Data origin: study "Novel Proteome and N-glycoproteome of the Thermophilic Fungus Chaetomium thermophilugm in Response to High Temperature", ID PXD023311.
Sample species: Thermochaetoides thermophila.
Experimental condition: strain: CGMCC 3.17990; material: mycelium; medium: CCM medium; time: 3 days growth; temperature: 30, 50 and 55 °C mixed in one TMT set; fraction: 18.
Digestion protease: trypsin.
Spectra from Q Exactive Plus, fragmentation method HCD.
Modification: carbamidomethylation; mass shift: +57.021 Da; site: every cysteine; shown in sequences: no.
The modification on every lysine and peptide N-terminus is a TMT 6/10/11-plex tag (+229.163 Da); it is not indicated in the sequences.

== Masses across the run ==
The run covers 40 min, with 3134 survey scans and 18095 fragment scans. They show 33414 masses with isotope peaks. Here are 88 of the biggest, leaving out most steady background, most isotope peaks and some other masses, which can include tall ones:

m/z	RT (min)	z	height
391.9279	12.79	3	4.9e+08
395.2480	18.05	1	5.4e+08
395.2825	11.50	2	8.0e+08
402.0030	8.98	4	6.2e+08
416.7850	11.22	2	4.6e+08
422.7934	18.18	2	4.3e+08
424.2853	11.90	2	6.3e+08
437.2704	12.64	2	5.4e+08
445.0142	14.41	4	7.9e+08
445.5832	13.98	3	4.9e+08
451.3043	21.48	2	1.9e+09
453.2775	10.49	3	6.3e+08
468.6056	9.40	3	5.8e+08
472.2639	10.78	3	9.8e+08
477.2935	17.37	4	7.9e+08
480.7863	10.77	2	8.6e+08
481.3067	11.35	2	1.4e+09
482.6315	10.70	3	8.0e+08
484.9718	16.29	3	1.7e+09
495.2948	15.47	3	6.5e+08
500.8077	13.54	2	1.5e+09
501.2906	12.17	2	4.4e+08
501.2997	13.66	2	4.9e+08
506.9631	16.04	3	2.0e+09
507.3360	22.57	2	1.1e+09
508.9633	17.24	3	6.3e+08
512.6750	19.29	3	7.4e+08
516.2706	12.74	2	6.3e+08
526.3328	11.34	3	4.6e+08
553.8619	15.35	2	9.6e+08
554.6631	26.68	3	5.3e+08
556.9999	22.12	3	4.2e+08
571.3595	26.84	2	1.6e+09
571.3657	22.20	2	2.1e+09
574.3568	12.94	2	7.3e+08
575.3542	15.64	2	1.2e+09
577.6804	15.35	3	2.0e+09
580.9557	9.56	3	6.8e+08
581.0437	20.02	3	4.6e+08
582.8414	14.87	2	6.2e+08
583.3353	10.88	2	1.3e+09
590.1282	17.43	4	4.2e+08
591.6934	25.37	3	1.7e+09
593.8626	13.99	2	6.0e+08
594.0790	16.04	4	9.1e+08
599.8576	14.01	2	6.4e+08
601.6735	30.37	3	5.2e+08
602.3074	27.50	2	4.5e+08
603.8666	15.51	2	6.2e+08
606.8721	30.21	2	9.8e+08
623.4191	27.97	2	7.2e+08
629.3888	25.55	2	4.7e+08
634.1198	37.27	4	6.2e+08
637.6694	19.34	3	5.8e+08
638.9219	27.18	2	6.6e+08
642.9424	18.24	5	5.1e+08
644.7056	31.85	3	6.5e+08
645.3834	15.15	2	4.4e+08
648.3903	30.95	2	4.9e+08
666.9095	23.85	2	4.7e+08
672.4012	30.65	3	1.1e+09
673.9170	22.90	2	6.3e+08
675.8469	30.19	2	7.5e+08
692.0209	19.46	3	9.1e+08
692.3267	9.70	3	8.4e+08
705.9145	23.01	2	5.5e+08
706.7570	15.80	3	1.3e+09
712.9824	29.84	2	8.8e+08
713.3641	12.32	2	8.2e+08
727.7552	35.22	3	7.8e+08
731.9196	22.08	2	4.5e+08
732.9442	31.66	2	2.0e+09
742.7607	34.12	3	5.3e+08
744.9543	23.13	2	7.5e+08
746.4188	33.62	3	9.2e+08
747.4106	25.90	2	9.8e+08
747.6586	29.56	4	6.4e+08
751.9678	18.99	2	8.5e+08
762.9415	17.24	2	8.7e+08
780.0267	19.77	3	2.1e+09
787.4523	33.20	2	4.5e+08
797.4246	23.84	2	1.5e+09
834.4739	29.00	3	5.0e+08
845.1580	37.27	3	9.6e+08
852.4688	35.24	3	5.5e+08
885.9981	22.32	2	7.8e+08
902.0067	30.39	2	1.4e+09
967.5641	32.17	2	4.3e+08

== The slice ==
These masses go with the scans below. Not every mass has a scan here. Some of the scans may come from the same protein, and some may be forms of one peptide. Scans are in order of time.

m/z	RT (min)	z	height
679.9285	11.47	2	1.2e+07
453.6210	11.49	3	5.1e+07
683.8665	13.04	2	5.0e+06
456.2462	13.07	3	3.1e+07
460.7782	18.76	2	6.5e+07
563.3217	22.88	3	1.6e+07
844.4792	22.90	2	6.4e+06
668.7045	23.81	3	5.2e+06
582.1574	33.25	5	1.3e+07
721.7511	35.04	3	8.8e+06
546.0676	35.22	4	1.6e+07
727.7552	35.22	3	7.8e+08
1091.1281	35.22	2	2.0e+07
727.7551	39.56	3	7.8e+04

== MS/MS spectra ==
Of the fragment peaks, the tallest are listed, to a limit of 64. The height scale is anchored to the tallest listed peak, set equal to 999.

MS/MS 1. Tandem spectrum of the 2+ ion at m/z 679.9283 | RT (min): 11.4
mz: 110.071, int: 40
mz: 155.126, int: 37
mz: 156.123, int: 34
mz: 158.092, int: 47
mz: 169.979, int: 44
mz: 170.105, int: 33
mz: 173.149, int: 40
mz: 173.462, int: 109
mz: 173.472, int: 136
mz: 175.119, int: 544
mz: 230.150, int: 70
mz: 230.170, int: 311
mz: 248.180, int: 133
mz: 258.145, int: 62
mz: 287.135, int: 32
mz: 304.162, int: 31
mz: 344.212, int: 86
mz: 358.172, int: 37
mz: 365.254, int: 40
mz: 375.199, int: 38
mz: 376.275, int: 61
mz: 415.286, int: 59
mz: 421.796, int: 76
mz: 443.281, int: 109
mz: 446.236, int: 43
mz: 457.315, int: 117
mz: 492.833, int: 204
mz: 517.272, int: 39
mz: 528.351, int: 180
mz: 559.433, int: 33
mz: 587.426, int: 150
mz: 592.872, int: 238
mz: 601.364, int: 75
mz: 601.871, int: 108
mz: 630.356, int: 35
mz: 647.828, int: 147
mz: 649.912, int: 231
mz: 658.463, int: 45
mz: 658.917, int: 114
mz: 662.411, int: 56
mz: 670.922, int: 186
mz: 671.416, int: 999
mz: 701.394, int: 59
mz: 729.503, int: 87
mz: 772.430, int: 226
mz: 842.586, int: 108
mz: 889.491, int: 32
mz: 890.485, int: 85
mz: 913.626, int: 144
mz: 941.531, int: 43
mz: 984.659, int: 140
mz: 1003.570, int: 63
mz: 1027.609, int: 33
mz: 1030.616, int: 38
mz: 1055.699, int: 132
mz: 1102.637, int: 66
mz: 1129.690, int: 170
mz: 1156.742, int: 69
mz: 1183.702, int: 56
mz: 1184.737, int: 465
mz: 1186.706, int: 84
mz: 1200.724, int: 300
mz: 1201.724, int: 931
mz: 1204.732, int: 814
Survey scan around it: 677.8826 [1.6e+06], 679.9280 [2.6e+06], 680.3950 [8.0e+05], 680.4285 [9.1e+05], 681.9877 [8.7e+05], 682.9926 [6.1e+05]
Interpreted peaks:
y(1) 175.12
y(2) 304.16
y(3) 375.20
y(4) 446.24
y(5) 517.27
y(6) 630.36
y(7) 701.39
y(8) 772.43
b(1) 587.43
b(2) 658.46
b(3) 729.50
b(4) 842.59
b(4)^2 421.80
b(5) 913.63
b(5)^2 457.32
b(6) 984.66
b(6)^2 492.83
b(7) 1055.70
b(7)^2 528.35
b(8) 1184.74
b(8)^2 592.87
y(1)-NH3 158.09
y(2)-NH3 287.14
y(3)-NH3 358.17
a(1) 559.43
a(8) 1156.74
p-H2O^2 670.92
p-NH3^2 671.42
whole tag 230.17
First choice: KAALAAAER, 99%

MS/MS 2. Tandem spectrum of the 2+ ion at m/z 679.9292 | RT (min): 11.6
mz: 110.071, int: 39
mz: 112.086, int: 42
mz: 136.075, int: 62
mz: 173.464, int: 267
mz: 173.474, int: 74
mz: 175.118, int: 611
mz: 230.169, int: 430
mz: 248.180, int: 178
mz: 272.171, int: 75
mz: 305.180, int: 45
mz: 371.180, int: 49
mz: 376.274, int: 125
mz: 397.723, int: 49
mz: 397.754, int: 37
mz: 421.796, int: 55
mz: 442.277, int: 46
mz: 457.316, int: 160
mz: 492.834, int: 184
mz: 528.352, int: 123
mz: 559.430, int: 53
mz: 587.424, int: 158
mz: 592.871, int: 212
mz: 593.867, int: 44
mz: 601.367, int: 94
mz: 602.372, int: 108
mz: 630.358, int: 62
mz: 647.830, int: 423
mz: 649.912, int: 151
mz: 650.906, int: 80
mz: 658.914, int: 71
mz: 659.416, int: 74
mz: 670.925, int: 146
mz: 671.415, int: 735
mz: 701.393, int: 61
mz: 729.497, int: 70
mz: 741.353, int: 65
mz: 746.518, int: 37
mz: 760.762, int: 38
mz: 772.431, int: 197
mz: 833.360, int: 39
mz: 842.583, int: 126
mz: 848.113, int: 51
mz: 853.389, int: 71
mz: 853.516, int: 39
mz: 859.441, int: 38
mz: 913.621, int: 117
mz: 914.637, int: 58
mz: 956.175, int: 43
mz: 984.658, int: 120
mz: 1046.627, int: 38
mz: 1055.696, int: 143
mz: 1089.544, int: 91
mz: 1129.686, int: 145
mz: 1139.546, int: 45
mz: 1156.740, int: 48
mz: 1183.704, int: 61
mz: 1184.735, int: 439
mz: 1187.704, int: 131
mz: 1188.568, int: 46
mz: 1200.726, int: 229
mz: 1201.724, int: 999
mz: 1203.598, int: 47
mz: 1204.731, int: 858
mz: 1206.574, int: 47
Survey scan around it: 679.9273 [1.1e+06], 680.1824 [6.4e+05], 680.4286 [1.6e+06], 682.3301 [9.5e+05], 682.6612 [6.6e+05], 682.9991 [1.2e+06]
Same precursor as scan 1 and at about the same time. The peaks in common include that scan's b(7), b(7)^2, b(8), b(8)^2, y(1), y(6), y(7) and y(8).
Interpreted peaks:
y(1) 175.12
y(6) 630.36
y(7) 701.39
y(8) 772.43
b(1) 587.42
b(3) 729.50
b(4) 842.58
b(4)^2 421.80
b(5) 913.62
b(5)^2 457.32
b(6) 984.66
b(6)^2 492.83
b(7) 1055.70
b(7)^2 528.35
b(8) 1184.74
b(8)^2 592.87
a(1) 559.43
a(8) 1156.74
p-H2O^2 670.93
p-NH3^2 671.42
immonium R-NH3 112.09
whole tag 230.17
First choice: KAALAAAER, 99%

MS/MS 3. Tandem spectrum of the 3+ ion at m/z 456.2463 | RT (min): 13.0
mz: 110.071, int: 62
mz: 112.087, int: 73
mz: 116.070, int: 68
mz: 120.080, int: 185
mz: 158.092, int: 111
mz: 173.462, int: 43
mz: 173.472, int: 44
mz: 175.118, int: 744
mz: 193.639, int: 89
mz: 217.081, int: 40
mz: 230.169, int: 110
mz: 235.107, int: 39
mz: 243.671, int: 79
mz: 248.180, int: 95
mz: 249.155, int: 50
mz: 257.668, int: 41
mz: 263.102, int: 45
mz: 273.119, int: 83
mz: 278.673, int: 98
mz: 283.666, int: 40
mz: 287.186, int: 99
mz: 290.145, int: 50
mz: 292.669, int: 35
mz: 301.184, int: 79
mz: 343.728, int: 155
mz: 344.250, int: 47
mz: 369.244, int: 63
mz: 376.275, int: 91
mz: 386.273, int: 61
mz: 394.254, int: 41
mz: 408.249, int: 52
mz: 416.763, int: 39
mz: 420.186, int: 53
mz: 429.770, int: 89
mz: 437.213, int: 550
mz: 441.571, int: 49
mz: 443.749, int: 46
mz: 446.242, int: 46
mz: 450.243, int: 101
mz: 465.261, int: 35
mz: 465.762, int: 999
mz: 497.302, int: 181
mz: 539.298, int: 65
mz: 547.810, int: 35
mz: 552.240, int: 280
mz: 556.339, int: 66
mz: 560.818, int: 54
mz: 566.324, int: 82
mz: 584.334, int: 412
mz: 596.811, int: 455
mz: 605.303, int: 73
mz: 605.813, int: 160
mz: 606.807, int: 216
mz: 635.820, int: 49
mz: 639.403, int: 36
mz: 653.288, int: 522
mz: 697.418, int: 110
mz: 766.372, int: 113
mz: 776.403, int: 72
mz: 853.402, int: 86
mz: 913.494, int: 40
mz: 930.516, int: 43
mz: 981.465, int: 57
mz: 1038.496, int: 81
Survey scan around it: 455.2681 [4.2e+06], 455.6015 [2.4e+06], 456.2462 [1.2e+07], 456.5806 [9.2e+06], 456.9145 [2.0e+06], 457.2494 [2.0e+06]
Interpreted peaks:
y(1) 175.12
y(2) 290.15
y(3) 437.21
y(4) 552.24
y(5) 653.29
y(6) 766.37
y(7) 853.40
y(8) 981.47
b(1) 386.27
b(1)^2 193.64
b(2)^2 257.67
b(3)^2 301.18
b(5)^2 408.25
b(6) 930.52
b(6)^2 465.76
b(7)^2 539.30
b(8)^2 596.81
y(1)-NH3 158.09
y(2)-NH3 273.12
y(3)-NH3 420.19
b(2)-NH3 497.30
b(2)-NH3^2 249.16
b(3)-NH3 584.33
b(3)-NH3^2 292.67
b(4)-NH3 697.42
b(6)-NH3 913.49
p-H2O^3 450.24
TD internal 217.08
DF-CO internal 235.11
DF internal 263.10
immonium R-NH3 112.09
immonium F 120.08
whole tag 230.17
First choice: RQSLTDFDR, 99%

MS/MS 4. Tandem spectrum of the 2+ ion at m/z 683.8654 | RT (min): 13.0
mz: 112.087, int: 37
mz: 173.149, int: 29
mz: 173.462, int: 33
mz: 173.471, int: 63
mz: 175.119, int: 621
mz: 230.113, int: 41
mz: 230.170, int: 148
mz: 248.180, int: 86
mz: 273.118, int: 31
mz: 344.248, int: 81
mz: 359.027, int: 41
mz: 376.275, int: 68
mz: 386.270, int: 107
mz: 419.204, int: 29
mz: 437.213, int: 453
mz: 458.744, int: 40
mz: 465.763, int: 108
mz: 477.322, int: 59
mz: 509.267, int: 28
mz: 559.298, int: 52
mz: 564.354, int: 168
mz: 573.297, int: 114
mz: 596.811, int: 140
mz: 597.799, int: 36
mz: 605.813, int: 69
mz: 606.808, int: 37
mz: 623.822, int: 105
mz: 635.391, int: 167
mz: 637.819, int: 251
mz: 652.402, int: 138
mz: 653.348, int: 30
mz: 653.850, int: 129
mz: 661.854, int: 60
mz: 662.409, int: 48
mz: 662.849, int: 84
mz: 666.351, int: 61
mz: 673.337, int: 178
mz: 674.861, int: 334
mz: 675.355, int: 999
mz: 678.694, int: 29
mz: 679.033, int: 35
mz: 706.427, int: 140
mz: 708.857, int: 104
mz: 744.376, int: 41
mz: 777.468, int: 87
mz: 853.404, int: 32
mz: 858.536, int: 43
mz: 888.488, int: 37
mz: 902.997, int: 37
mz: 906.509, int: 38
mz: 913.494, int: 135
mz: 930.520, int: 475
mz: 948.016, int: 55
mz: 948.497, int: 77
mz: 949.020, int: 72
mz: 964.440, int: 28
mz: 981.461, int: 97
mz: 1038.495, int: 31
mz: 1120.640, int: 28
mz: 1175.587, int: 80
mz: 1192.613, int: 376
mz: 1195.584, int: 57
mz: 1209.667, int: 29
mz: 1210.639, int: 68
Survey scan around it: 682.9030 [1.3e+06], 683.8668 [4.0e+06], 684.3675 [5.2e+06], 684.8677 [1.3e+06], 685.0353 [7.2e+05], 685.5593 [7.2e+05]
Same neutral mass as scan 3, at another charge and at about the same time. Recurring here: scan 3's b(1), b(6), b(6)^2, b(8)^2, y(1), y(3), y(7) and y(8).
Interpreted peaks:
y(1) 175.12
y(3) 437.21
y(7) 853.40
y(8) 981.46
b(1) 386.27
b(6) 930.52
b(6)^2 465.76
b(8) 1192.61
b(8)^2 596.81
y(2)-NH3 273.12
y(3)-H2O 419.20
y(8)-NH3 964.44
b(6)-NH3 913.49
b(8)-NH3 1175.59
p-H2O^2 674.86
p-NH3^2 675.36
immonium R-NH3 112.09
whole tag 230.17
First choice: RQSLTDFDR, 95%

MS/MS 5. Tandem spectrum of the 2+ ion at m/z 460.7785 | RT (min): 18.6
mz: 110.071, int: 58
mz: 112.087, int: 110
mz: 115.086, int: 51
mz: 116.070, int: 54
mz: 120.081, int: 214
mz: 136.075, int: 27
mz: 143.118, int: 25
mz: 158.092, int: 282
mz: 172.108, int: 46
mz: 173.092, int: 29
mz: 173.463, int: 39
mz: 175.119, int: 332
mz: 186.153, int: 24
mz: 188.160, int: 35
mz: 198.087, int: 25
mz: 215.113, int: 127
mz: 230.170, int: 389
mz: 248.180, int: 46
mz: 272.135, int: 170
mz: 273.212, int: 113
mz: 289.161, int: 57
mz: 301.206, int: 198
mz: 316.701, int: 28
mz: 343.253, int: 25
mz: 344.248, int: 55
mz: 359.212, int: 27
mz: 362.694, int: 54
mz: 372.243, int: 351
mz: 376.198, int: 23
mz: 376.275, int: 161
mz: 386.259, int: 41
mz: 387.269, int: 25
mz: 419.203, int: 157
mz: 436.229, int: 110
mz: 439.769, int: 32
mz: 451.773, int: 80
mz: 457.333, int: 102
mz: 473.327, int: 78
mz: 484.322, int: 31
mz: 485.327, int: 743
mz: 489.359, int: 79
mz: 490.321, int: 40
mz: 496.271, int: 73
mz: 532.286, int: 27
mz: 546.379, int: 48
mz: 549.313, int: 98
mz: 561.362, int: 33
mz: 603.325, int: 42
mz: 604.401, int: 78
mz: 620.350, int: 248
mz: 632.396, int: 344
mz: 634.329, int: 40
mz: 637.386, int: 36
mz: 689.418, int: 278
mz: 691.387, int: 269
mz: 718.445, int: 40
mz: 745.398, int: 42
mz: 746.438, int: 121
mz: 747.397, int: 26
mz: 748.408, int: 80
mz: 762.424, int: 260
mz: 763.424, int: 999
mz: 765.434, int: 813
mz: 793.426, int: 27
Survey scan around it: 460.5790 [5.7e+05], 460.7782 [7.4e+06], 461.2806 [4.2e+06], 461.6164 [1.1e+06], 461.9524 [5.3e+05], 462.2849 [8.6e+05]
Interpreted peaks:
y(1) 175.12
y(3) 289.16
y(4) 436.23
y(5) 549.31
y(6) 620.35
b(1) 301.21
b(2) 372.24
b(3) 485.33
b(4) 632.40
b(5) 689.42
b(6) 746.44
y(1)-NH3 158.09
y(2)-NH3 215.11
y(3)-NH3 272.14
y(4)-NH3 419.20
y(5)-NH3 532.29
y(6)-NH3 603.33
a(1) 273.21
a(2) 344.25
a(3) 457.33
a(4) 604.40
a(6) 718.45
p-H2O^2 451.77
immonium R-NH3 112.09
immonium F 120.08
whole tag 230.17
First choice: AALFGGR, 99%

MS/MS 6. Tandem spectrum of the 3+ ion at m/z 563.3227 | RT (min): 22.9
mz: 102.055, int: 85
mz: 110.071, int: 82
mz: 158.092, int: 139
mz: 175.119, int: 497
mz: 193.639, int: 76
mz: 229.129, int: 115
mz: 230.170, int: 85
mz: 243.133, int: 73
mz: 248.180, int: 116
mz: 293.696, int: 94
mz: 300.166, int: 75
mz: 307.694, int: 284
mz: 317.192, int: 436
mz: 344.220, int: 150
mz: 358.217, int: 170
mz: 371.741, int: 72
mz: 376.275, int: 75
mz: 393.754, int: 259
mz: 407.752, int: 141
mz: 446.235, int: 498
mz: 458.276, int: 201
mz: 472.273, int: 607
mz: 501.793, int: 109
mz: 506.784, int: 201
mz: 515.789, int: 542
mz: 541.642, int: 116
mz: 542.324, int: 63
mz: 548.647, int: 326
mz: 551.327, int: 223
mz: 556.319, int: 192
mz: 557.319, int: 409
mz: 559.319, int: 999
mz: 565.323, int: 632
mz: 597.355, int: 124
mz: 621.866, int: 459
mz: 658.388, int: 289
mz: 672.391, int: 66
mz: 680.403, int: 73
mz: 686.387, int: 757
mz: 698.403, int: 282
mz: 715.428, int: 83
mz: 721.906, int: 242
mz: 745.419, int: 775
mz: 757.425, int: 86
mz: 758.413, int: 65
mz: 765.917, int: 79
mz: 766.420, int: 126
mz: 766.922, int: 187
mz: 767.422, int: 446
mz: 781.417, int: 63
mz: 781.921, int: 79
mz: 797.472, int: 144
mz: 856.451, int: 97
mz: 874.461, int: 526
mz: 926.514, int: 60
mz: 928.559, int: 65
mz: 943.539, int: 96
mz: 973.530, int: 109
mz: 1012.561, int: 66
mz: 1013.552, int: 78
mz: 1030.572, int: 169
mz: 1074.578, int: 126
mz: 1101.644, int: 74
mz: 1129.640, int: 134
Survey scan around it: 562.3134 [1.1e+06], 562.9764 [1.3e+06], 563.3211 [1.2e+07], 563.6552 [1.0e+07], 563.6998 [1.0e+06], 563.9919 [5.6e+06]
Interpreted peaks:
y(1) 175.12
y(3) 317.19
y(4) 446.24
y(5) 559.32
y(6) 658.39
y(7) 745.42
y(8) 874.46
y(9) 973.53
y(10) 1074.58
b(1)^2 193.64
b(3)^2 307.69
b(4) 715.43
b(4)^2 358.22
b(5)^2 407.75
b(6) 943.54
b(6)^2 472.27
b(7) 1030.57
b(7)^2 515.79
b(8) 1129.64
b(8)^2 565.32
b(9)^2 621.87
b(10)^2 686.39
b(11)^2 721.91
b(12)^2 757.43
y(1)-NH3 158.09
y(2)-NH3 229.13
y(3)-NH3 300.17
y(8)-H2O 856.45
b(3)-NH3 597.36
b(4)-NH3 698.40
b(5)-NH3 797.47
b(6)-NH3 926.51
b(7)-H2O 1012.56
b(7)-NH3 1013.55
b(7)-H2O^2 506.78
b(8)-H2O^2 556.32
a(8) 1101.64
p-H2O^3 557.32
LE internal 243.13
immonium E 102.06
whole tag 230.17
First choice: RVETVESVLEAAR, 99%

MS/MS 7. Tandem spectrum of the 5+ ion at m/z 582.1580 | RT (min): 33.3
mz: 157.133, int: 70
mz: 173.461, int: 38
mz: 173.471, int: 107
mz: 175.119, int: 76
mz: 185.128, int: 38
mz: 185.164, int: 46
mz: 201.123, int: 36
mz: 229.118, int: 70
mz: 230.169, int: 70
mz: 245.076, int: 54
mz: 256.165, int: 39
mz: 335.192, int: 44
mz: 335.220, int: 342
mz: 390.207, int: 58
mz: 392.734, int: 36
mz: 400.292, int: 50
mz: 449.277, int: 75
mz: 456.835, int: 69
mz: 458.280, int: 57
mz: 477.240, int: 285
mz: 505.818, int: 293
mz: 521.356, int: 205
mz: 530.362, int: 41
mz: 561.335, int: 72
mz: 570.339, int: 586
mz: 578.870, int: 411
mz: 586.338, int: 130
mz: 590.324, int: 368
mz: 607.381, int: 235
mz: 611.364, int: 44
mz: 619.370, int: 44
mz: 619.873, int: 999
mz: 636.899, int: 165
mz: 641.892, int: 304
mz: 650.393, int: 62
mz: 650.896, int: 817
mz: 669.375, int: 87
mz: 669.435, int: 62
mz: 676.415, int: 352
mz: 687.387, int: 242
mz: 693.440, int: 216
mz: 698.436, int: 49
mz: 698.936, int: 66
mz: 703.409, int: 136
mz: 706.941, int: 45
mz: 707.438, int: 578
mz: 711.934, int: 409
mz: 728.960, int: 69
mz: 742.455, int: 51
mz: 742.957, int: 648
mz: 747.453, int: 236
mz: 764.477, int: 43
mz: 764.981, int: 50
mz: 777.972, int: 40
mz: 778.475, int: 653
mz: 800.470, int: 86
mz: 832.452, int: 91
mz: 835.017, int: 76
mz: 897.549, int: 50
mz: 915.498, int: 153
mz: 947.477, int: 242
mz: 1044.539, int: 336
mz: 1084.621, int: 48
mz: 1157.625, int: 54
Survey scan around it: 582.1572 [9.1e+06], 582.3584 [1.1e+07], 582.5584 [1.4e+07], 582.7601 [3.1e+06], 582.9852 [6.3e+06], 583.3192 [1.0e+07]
Interpreted peaks:
y(1) 175.12
y(3) 669.44
y(3)^2 335.22
y(4)^2 392.73
y(5) 897.55
y(5)^2 449.28
y(6)^2 505.82
y(7)^2 570.34
y(8)^2 619.87
y(9)^2 676.42
y(10)^2 711.93
y(11)^2 747.45
b(3)^2 400.29
b(4)^2 456.84
b(5)^2 521.36
b(6)^2 578.87
b(7)^2 607.38
b(8)^2 650.90
b(9)^2 707.44
b(10)^2 742.96
b(11)^2 778.48
b(12)^2 835.02
y(7)-H2O^2 561.34
y(8)-NH3^2 611.36
b(8)-H2O^2 641.89
b(9)-H2O^2 698.44
LA-CO internal 157.13
LA internal 185.13
SL internal 201.12
VE internal 229.12
EN(+0.98) internal 245.08
LAA internal 256.17
whole tag 230.17
b(9)-H2O^2 isotope 698.94
First choice: VLKLEN(+0.98)GSLAAIVEIIDHKR, 99%

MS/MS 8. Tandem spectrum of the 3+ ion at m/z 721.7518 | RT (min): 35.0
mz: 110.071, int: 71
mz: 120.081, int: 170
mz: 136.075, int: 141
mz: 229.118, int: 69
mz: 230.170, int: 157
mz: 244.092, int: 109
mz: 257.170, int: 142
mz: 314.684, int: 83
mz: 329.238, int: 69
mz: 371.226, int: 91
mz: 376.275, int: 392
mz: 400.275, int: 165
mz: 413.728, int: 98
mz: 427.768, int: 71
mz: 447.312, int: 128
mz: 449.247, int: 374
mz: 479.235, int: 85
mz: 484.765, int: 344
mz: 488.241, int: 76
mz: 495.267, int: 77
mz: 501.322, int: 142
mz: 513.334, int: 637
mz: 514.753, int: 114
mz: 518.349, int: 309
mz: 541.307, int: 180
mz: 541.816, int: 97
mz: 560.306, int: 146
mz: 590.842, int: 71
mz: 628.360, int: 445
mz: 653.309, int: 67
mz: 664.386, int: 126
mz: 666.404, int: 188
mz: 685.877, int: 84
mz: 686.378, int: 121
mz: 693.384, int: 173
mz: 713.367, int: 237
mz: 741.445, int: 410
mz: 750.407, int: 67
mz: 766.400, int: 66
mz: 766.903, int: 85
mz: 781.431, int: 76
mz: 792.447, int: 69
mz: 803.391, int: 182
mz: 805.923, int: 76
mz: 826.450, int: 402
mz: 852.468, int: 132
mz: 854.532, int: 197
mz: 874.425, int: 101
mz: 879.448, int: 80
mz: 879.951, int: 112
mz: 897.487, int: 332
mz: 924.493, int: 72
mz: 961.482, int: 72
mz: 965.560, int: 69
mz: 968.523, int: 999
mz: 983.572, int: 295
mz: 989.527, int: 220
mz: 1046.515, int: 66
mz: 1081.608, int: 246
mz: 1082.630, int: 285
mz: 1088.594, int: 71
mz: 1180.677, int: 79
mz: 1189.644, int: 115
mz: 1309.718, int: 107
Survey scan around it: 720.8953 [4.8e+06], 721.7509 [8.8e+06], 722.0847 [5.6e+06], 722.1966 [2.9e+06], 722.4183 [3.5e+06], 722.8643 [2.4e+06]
Interpreted peaks:
y(1) 376.28
y(2) 513.33
y(2)^2 257.17
y(3) 628.36
y(3)^2 314.68
y(4) 741.45
y(4)^2 371.23
y(5) 854.53
y(5)^2 427.77
y(6) 983.57
y(7) 1082.63
b(5) 713.37
b(6) 826.45
b(7) 897.49
b(8) 968.52
b(9) 1081.61
b(10) 1180.68
b(11) 1309.72
y(6)-H2O 965.56
VE internal 229.12
immonium H 110.07
whole tag 230.17
First choice: LEN(-17.03)GSLAAIVEIIDHK, 70%

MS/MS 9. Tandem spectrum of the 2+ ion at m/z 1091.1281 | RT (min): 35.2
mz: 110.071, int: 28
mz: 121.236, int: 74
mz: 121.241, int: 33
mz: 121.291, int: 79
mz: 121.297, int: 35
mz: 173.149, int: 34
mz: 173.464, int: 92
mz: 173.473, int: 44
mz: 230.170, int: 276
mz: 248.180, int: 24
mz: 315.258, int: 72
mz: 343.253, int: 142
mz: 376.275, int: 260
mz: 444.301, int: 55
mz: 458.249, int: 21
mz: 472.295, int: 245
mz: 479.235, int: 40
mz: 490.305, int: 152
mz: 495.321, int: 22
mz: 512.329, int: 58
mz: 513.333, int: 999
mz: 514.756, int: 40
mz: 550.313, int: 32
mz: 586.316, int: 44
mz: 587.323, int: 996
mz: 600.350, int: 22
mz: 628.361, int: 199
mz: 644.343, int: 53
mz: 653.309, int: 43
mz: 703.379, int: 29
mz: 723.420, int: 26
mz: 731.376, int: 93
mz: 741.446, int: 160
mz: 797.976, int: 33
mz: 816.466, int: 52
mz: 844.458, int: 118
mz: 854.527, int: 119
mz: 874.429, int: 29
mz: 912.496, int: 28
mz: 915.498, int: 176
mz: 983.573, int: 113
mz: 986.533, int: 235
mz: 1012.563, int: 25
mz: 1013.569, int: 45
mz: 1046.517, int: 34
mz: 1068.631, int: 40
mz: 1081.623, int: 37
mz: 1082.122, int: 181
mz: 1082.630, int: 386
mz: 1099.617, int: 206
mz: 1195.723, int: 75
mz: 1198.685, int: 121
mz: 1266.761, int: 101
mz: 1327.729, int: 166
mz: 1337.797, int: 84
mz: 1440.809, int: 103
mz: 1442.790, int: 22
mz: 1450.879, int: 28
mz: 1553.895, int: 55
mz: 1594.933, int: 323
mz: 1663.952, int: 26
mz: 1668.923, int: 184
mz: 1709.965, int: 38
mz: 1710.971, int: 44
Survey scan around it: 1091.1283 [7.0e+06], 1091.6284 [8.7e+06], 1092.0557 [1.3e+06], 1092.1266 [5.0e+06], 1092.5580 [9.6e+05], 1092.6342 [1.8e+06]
Interpreted peaks:
y(1) 376.28
y(2) 513.33
y(3) 628.36
y(4) 741.45
y(5) 854.53
y(6) 983.57
y(7) 1082.63
y(8) 1195.72
y(9) 1266.76
y(10) 1337.80
y(11) 1450.88
y(13) 1594.93
y(13)^2 797.98
y(14) 1709.97
b(1) 343.25
b(2) 472.30
b(3) 587.32
b(4) 644.34
b(5) 731.38
b(6) 844.46
b(7) 915.50
b(8) 986.53
b(9) 1099.62
b(10) 1198.69
b(11) 1327.73
b(12) 1440.81
b(13) 1553.90
b(14) 1668.92
y(2)-H2O 495.32
a(1) 315.26
a(2) 444.30
a(5) 703.38
a(6) 816.47
p-H2O^2 1082.12
immonium H 110.07
whole tag 230.17
y(14) isotope 1710.97
First choice: LEN(+0.98)GSLAAIVEIIDHK, 99%

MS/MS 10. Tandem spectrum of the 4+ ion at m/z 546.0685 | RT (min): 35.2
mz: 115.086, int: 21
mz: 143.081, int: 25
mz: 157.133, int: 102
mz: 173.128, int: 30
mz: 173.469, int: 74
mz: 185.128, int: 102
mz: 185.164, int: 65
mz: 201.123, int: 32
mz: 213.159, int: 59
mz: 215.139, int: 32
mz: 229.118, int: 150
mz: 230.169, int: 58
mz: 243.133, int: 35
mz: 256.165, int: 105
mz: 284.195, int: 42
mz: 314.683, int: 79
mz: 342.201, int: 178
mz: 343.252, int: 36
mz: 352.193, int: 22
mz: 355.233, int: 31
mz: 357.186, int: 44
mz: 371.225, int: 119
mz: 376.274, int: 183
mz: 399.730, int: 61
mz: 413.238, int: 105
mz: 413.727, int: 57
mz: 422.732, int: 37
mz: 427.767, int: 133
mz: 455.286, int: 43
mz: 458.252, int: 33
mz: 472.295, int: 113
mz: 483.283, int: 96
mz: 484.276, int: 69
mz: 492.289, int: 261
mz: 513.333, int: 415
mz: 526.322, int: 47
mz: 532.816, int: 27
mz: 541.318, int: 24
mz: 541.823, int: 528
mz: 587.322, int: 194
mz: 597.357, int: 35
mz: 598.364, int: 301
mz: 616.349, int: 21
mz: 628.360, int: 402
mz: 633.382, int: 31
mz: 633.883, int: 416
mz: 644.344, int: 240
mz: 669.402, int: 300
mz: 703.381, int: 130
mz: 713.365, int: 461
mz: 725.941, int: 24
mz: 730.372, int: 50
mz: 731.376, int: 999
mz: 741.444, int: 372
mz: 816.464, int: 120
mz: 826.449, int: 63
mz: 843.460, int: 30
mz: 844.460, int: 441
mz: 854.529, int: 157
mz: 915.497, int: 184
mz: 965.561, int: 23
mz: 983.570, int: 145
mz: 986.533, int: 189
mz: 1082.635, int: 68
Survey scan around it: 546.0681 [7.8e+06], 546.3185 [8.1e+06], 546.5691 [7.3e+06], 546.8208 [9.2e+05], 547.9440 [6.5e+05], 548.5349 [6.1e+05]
The same neutral mass as scan 9, at another charge and at about the same time. Shared peaks include scan 9's b(8), y(1), y(2), y(3), y(4), y(5), y(6) and y(7).
Interpreted peaks:
y(1) 376.27
y(2) 513.33
y(3) 628.36
y(3)^2 314.68
y(4) 741.44
y(4)^2 371.23
y(5) 854.53
y(5)^2 427.77
y(6) 983.57
y(6)^2 492.29
y(7) 1082.64
y(7)^2 541.82
y(8)^2 598.36
y(9)^2 633.88
y(10)^2 669.40
y(11)^2 725.94
b(1) 343.25
b(2) 472.30
b(3) 587.32
b(4) 644.34
b(5) 731.38
b(6) 844.46
b(7) 915.50
b(8) 986.53
y(6)-H2O 965.56
y(6)-H2O^2 483.28
y(7)-H2O^2 532.82
b(5)-H2O 713.37
b(6)-H2O 826.45
a(4) 616.35
a(5) 703.38
a(6) 816.46
AA-CO internal 115.09
AA internal 143.08
LA-CO internal 157.13
SL-CO internal 173.13
LA internal 185.13
IV-CO internal 185.16
SL internal 201.12
IV internal 213.16
EI-CO internal 215.14
VE internal 229.12
EI internal 243.13
LAA internal 256.17
AIV internal 284.20
IVE internal 342.20
AAIV internal 355.23
AIVE internal 413.24
IVEI internal 455.29
whole tag 230.17
First choice: LEN(+0.98)GSLAAIVEIIDHK, 99%

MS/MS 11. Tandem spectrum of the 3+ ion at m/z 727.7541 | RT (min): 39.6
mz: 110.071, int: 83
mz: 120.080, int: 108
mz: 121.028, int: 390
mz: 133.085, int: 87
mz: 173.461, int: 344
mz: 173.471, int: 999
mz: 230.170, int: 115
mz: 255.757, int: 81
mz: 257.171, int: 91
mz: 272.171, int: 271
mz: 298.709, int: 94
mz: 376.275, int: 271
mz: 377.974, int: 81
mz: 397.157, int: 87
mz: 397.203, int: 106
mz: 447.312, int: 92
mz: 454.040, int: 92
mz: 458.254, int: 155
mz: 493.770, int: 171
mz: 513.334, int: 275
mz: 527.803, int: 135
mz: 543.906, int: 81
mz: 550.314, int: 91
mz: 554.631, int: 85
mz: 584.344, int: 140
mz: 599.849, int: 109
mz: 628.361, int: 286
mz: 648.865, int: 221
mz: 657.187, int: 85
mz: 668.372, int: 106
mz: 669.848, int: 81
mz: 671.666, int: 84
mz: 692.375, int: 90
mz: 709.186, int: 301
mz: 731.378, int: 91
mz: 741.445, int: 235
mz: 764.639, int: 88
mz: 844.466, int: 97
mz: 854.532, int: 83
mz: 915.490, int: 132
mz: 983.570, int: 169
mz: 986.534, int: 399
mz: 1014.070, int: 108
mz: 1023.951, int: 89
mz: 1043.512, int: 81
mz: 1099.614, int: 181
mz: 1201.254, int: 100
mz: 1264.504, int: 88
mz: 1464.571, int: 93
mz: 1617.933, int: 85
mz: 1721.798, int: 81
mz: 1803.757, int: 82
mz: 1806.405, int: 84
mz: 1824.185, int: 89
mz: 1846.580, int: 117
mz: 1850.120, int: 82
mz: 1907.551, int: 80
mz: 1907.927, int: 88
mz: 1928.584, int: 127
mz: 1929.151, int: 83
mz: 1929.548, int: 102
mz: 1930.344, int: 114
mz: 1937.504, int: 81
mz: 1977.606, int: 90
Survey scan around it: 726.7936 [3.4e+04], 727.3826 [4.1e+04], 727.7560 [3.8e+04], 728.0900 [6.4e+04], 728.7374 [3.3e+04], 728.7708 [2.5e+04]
The same neutral mass as scan 9, at another charge, but 4 min later. Shared peaks include that scan's b(8), b(9), y(1), y(2), y(3), y(4), y(5) and y(6).
Interpreted peaks:
y(1) 376.28
y(2) 513.33
y(2)^2 257.17
y(3) 628.36
y(4) 741.45
y(5) 854.53
y(6) 983.57
b(5) 731.38
b(6) 844.47
b(7) 915.49
b(8) 986.53
b(9) 1099.61
immonium H 110.07
whole tag 230.17
First choice: LEN(+0.98)GSLAAIVEIIDHK, 90%

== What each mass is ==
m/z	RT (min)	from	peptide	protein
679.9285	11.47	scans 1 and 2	KAALAAAER	Putative vesicle transport V-snare protein (G0SF19)
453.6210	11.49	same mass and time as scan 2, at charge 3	KAALAAAER	Putative vesicle transport V-snare protein (G0SF19)
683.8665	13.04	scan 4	RQSLTDFDR	60S ribosomal protein L14-like protein (G0S1R0)
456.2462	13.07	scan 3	RQSLTDFDR	60S ribosomal protein L14-like protein (G0S1R0)
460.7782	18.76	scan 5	AALFGGR	Putative vesicle transport V-snare protein (G0SF19)
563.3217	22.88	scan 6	RVETVESVLEAAR	biotin synthase (G0S341)
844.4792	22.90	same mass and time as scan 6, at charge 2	RVETVESVLEAAR	biotin synthase (G0S341)
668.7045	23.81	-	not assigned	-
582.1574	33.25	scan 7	VLKLEN(+0.98)GSLAAIVEIIDHKR	60S ribosomal protein L14-like protein (G0S1R0)
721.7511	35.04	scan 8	LEN(-17.03)GSLAAIVEIIDHK (uncertain)	60S ribosomal protein L14-like protein (G0S1R0), if the peptide is right
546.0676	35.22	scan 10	LEN(+0.98)GSLAAIVEIIDHK	60S ribosomal protein L14-like protein (G0S1R0)
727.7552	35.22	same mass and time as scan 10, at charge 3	LEN(+0.98)GSLAAIVEIIDHK	60S ribosomal protein L14-like protein (G0S1R0)
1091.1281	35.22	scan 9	LEN(+0.98)GSLAAIVEIIDHK	60S ribosomal protein L14-like protein (G0S1R0)
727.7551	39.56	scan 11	LEN(+0.98)GSLAAIVEIIDHK	60S ribosomal protein L14-like protein (G0S1R0)

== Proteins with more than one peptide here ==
- Scans 1, 2 and 5: 2 peptides of Putative vesicle transport V-snare protein (CTHT_0060490, G0SF19, Chaetomium thermophilum). These scans cover residues 44-52 and 105-111 of its 217 residues.
- Scans 3, 4, 7, 9, 10 and 11: 3 peptides of 60S ribosomal protein L14-like protein (CTHT_0014490, G0S1R0, Chaetomium thermophilum). These scans cover residues 19-38 and 109-117 of its 142 residues. Scan 8 may belong here too.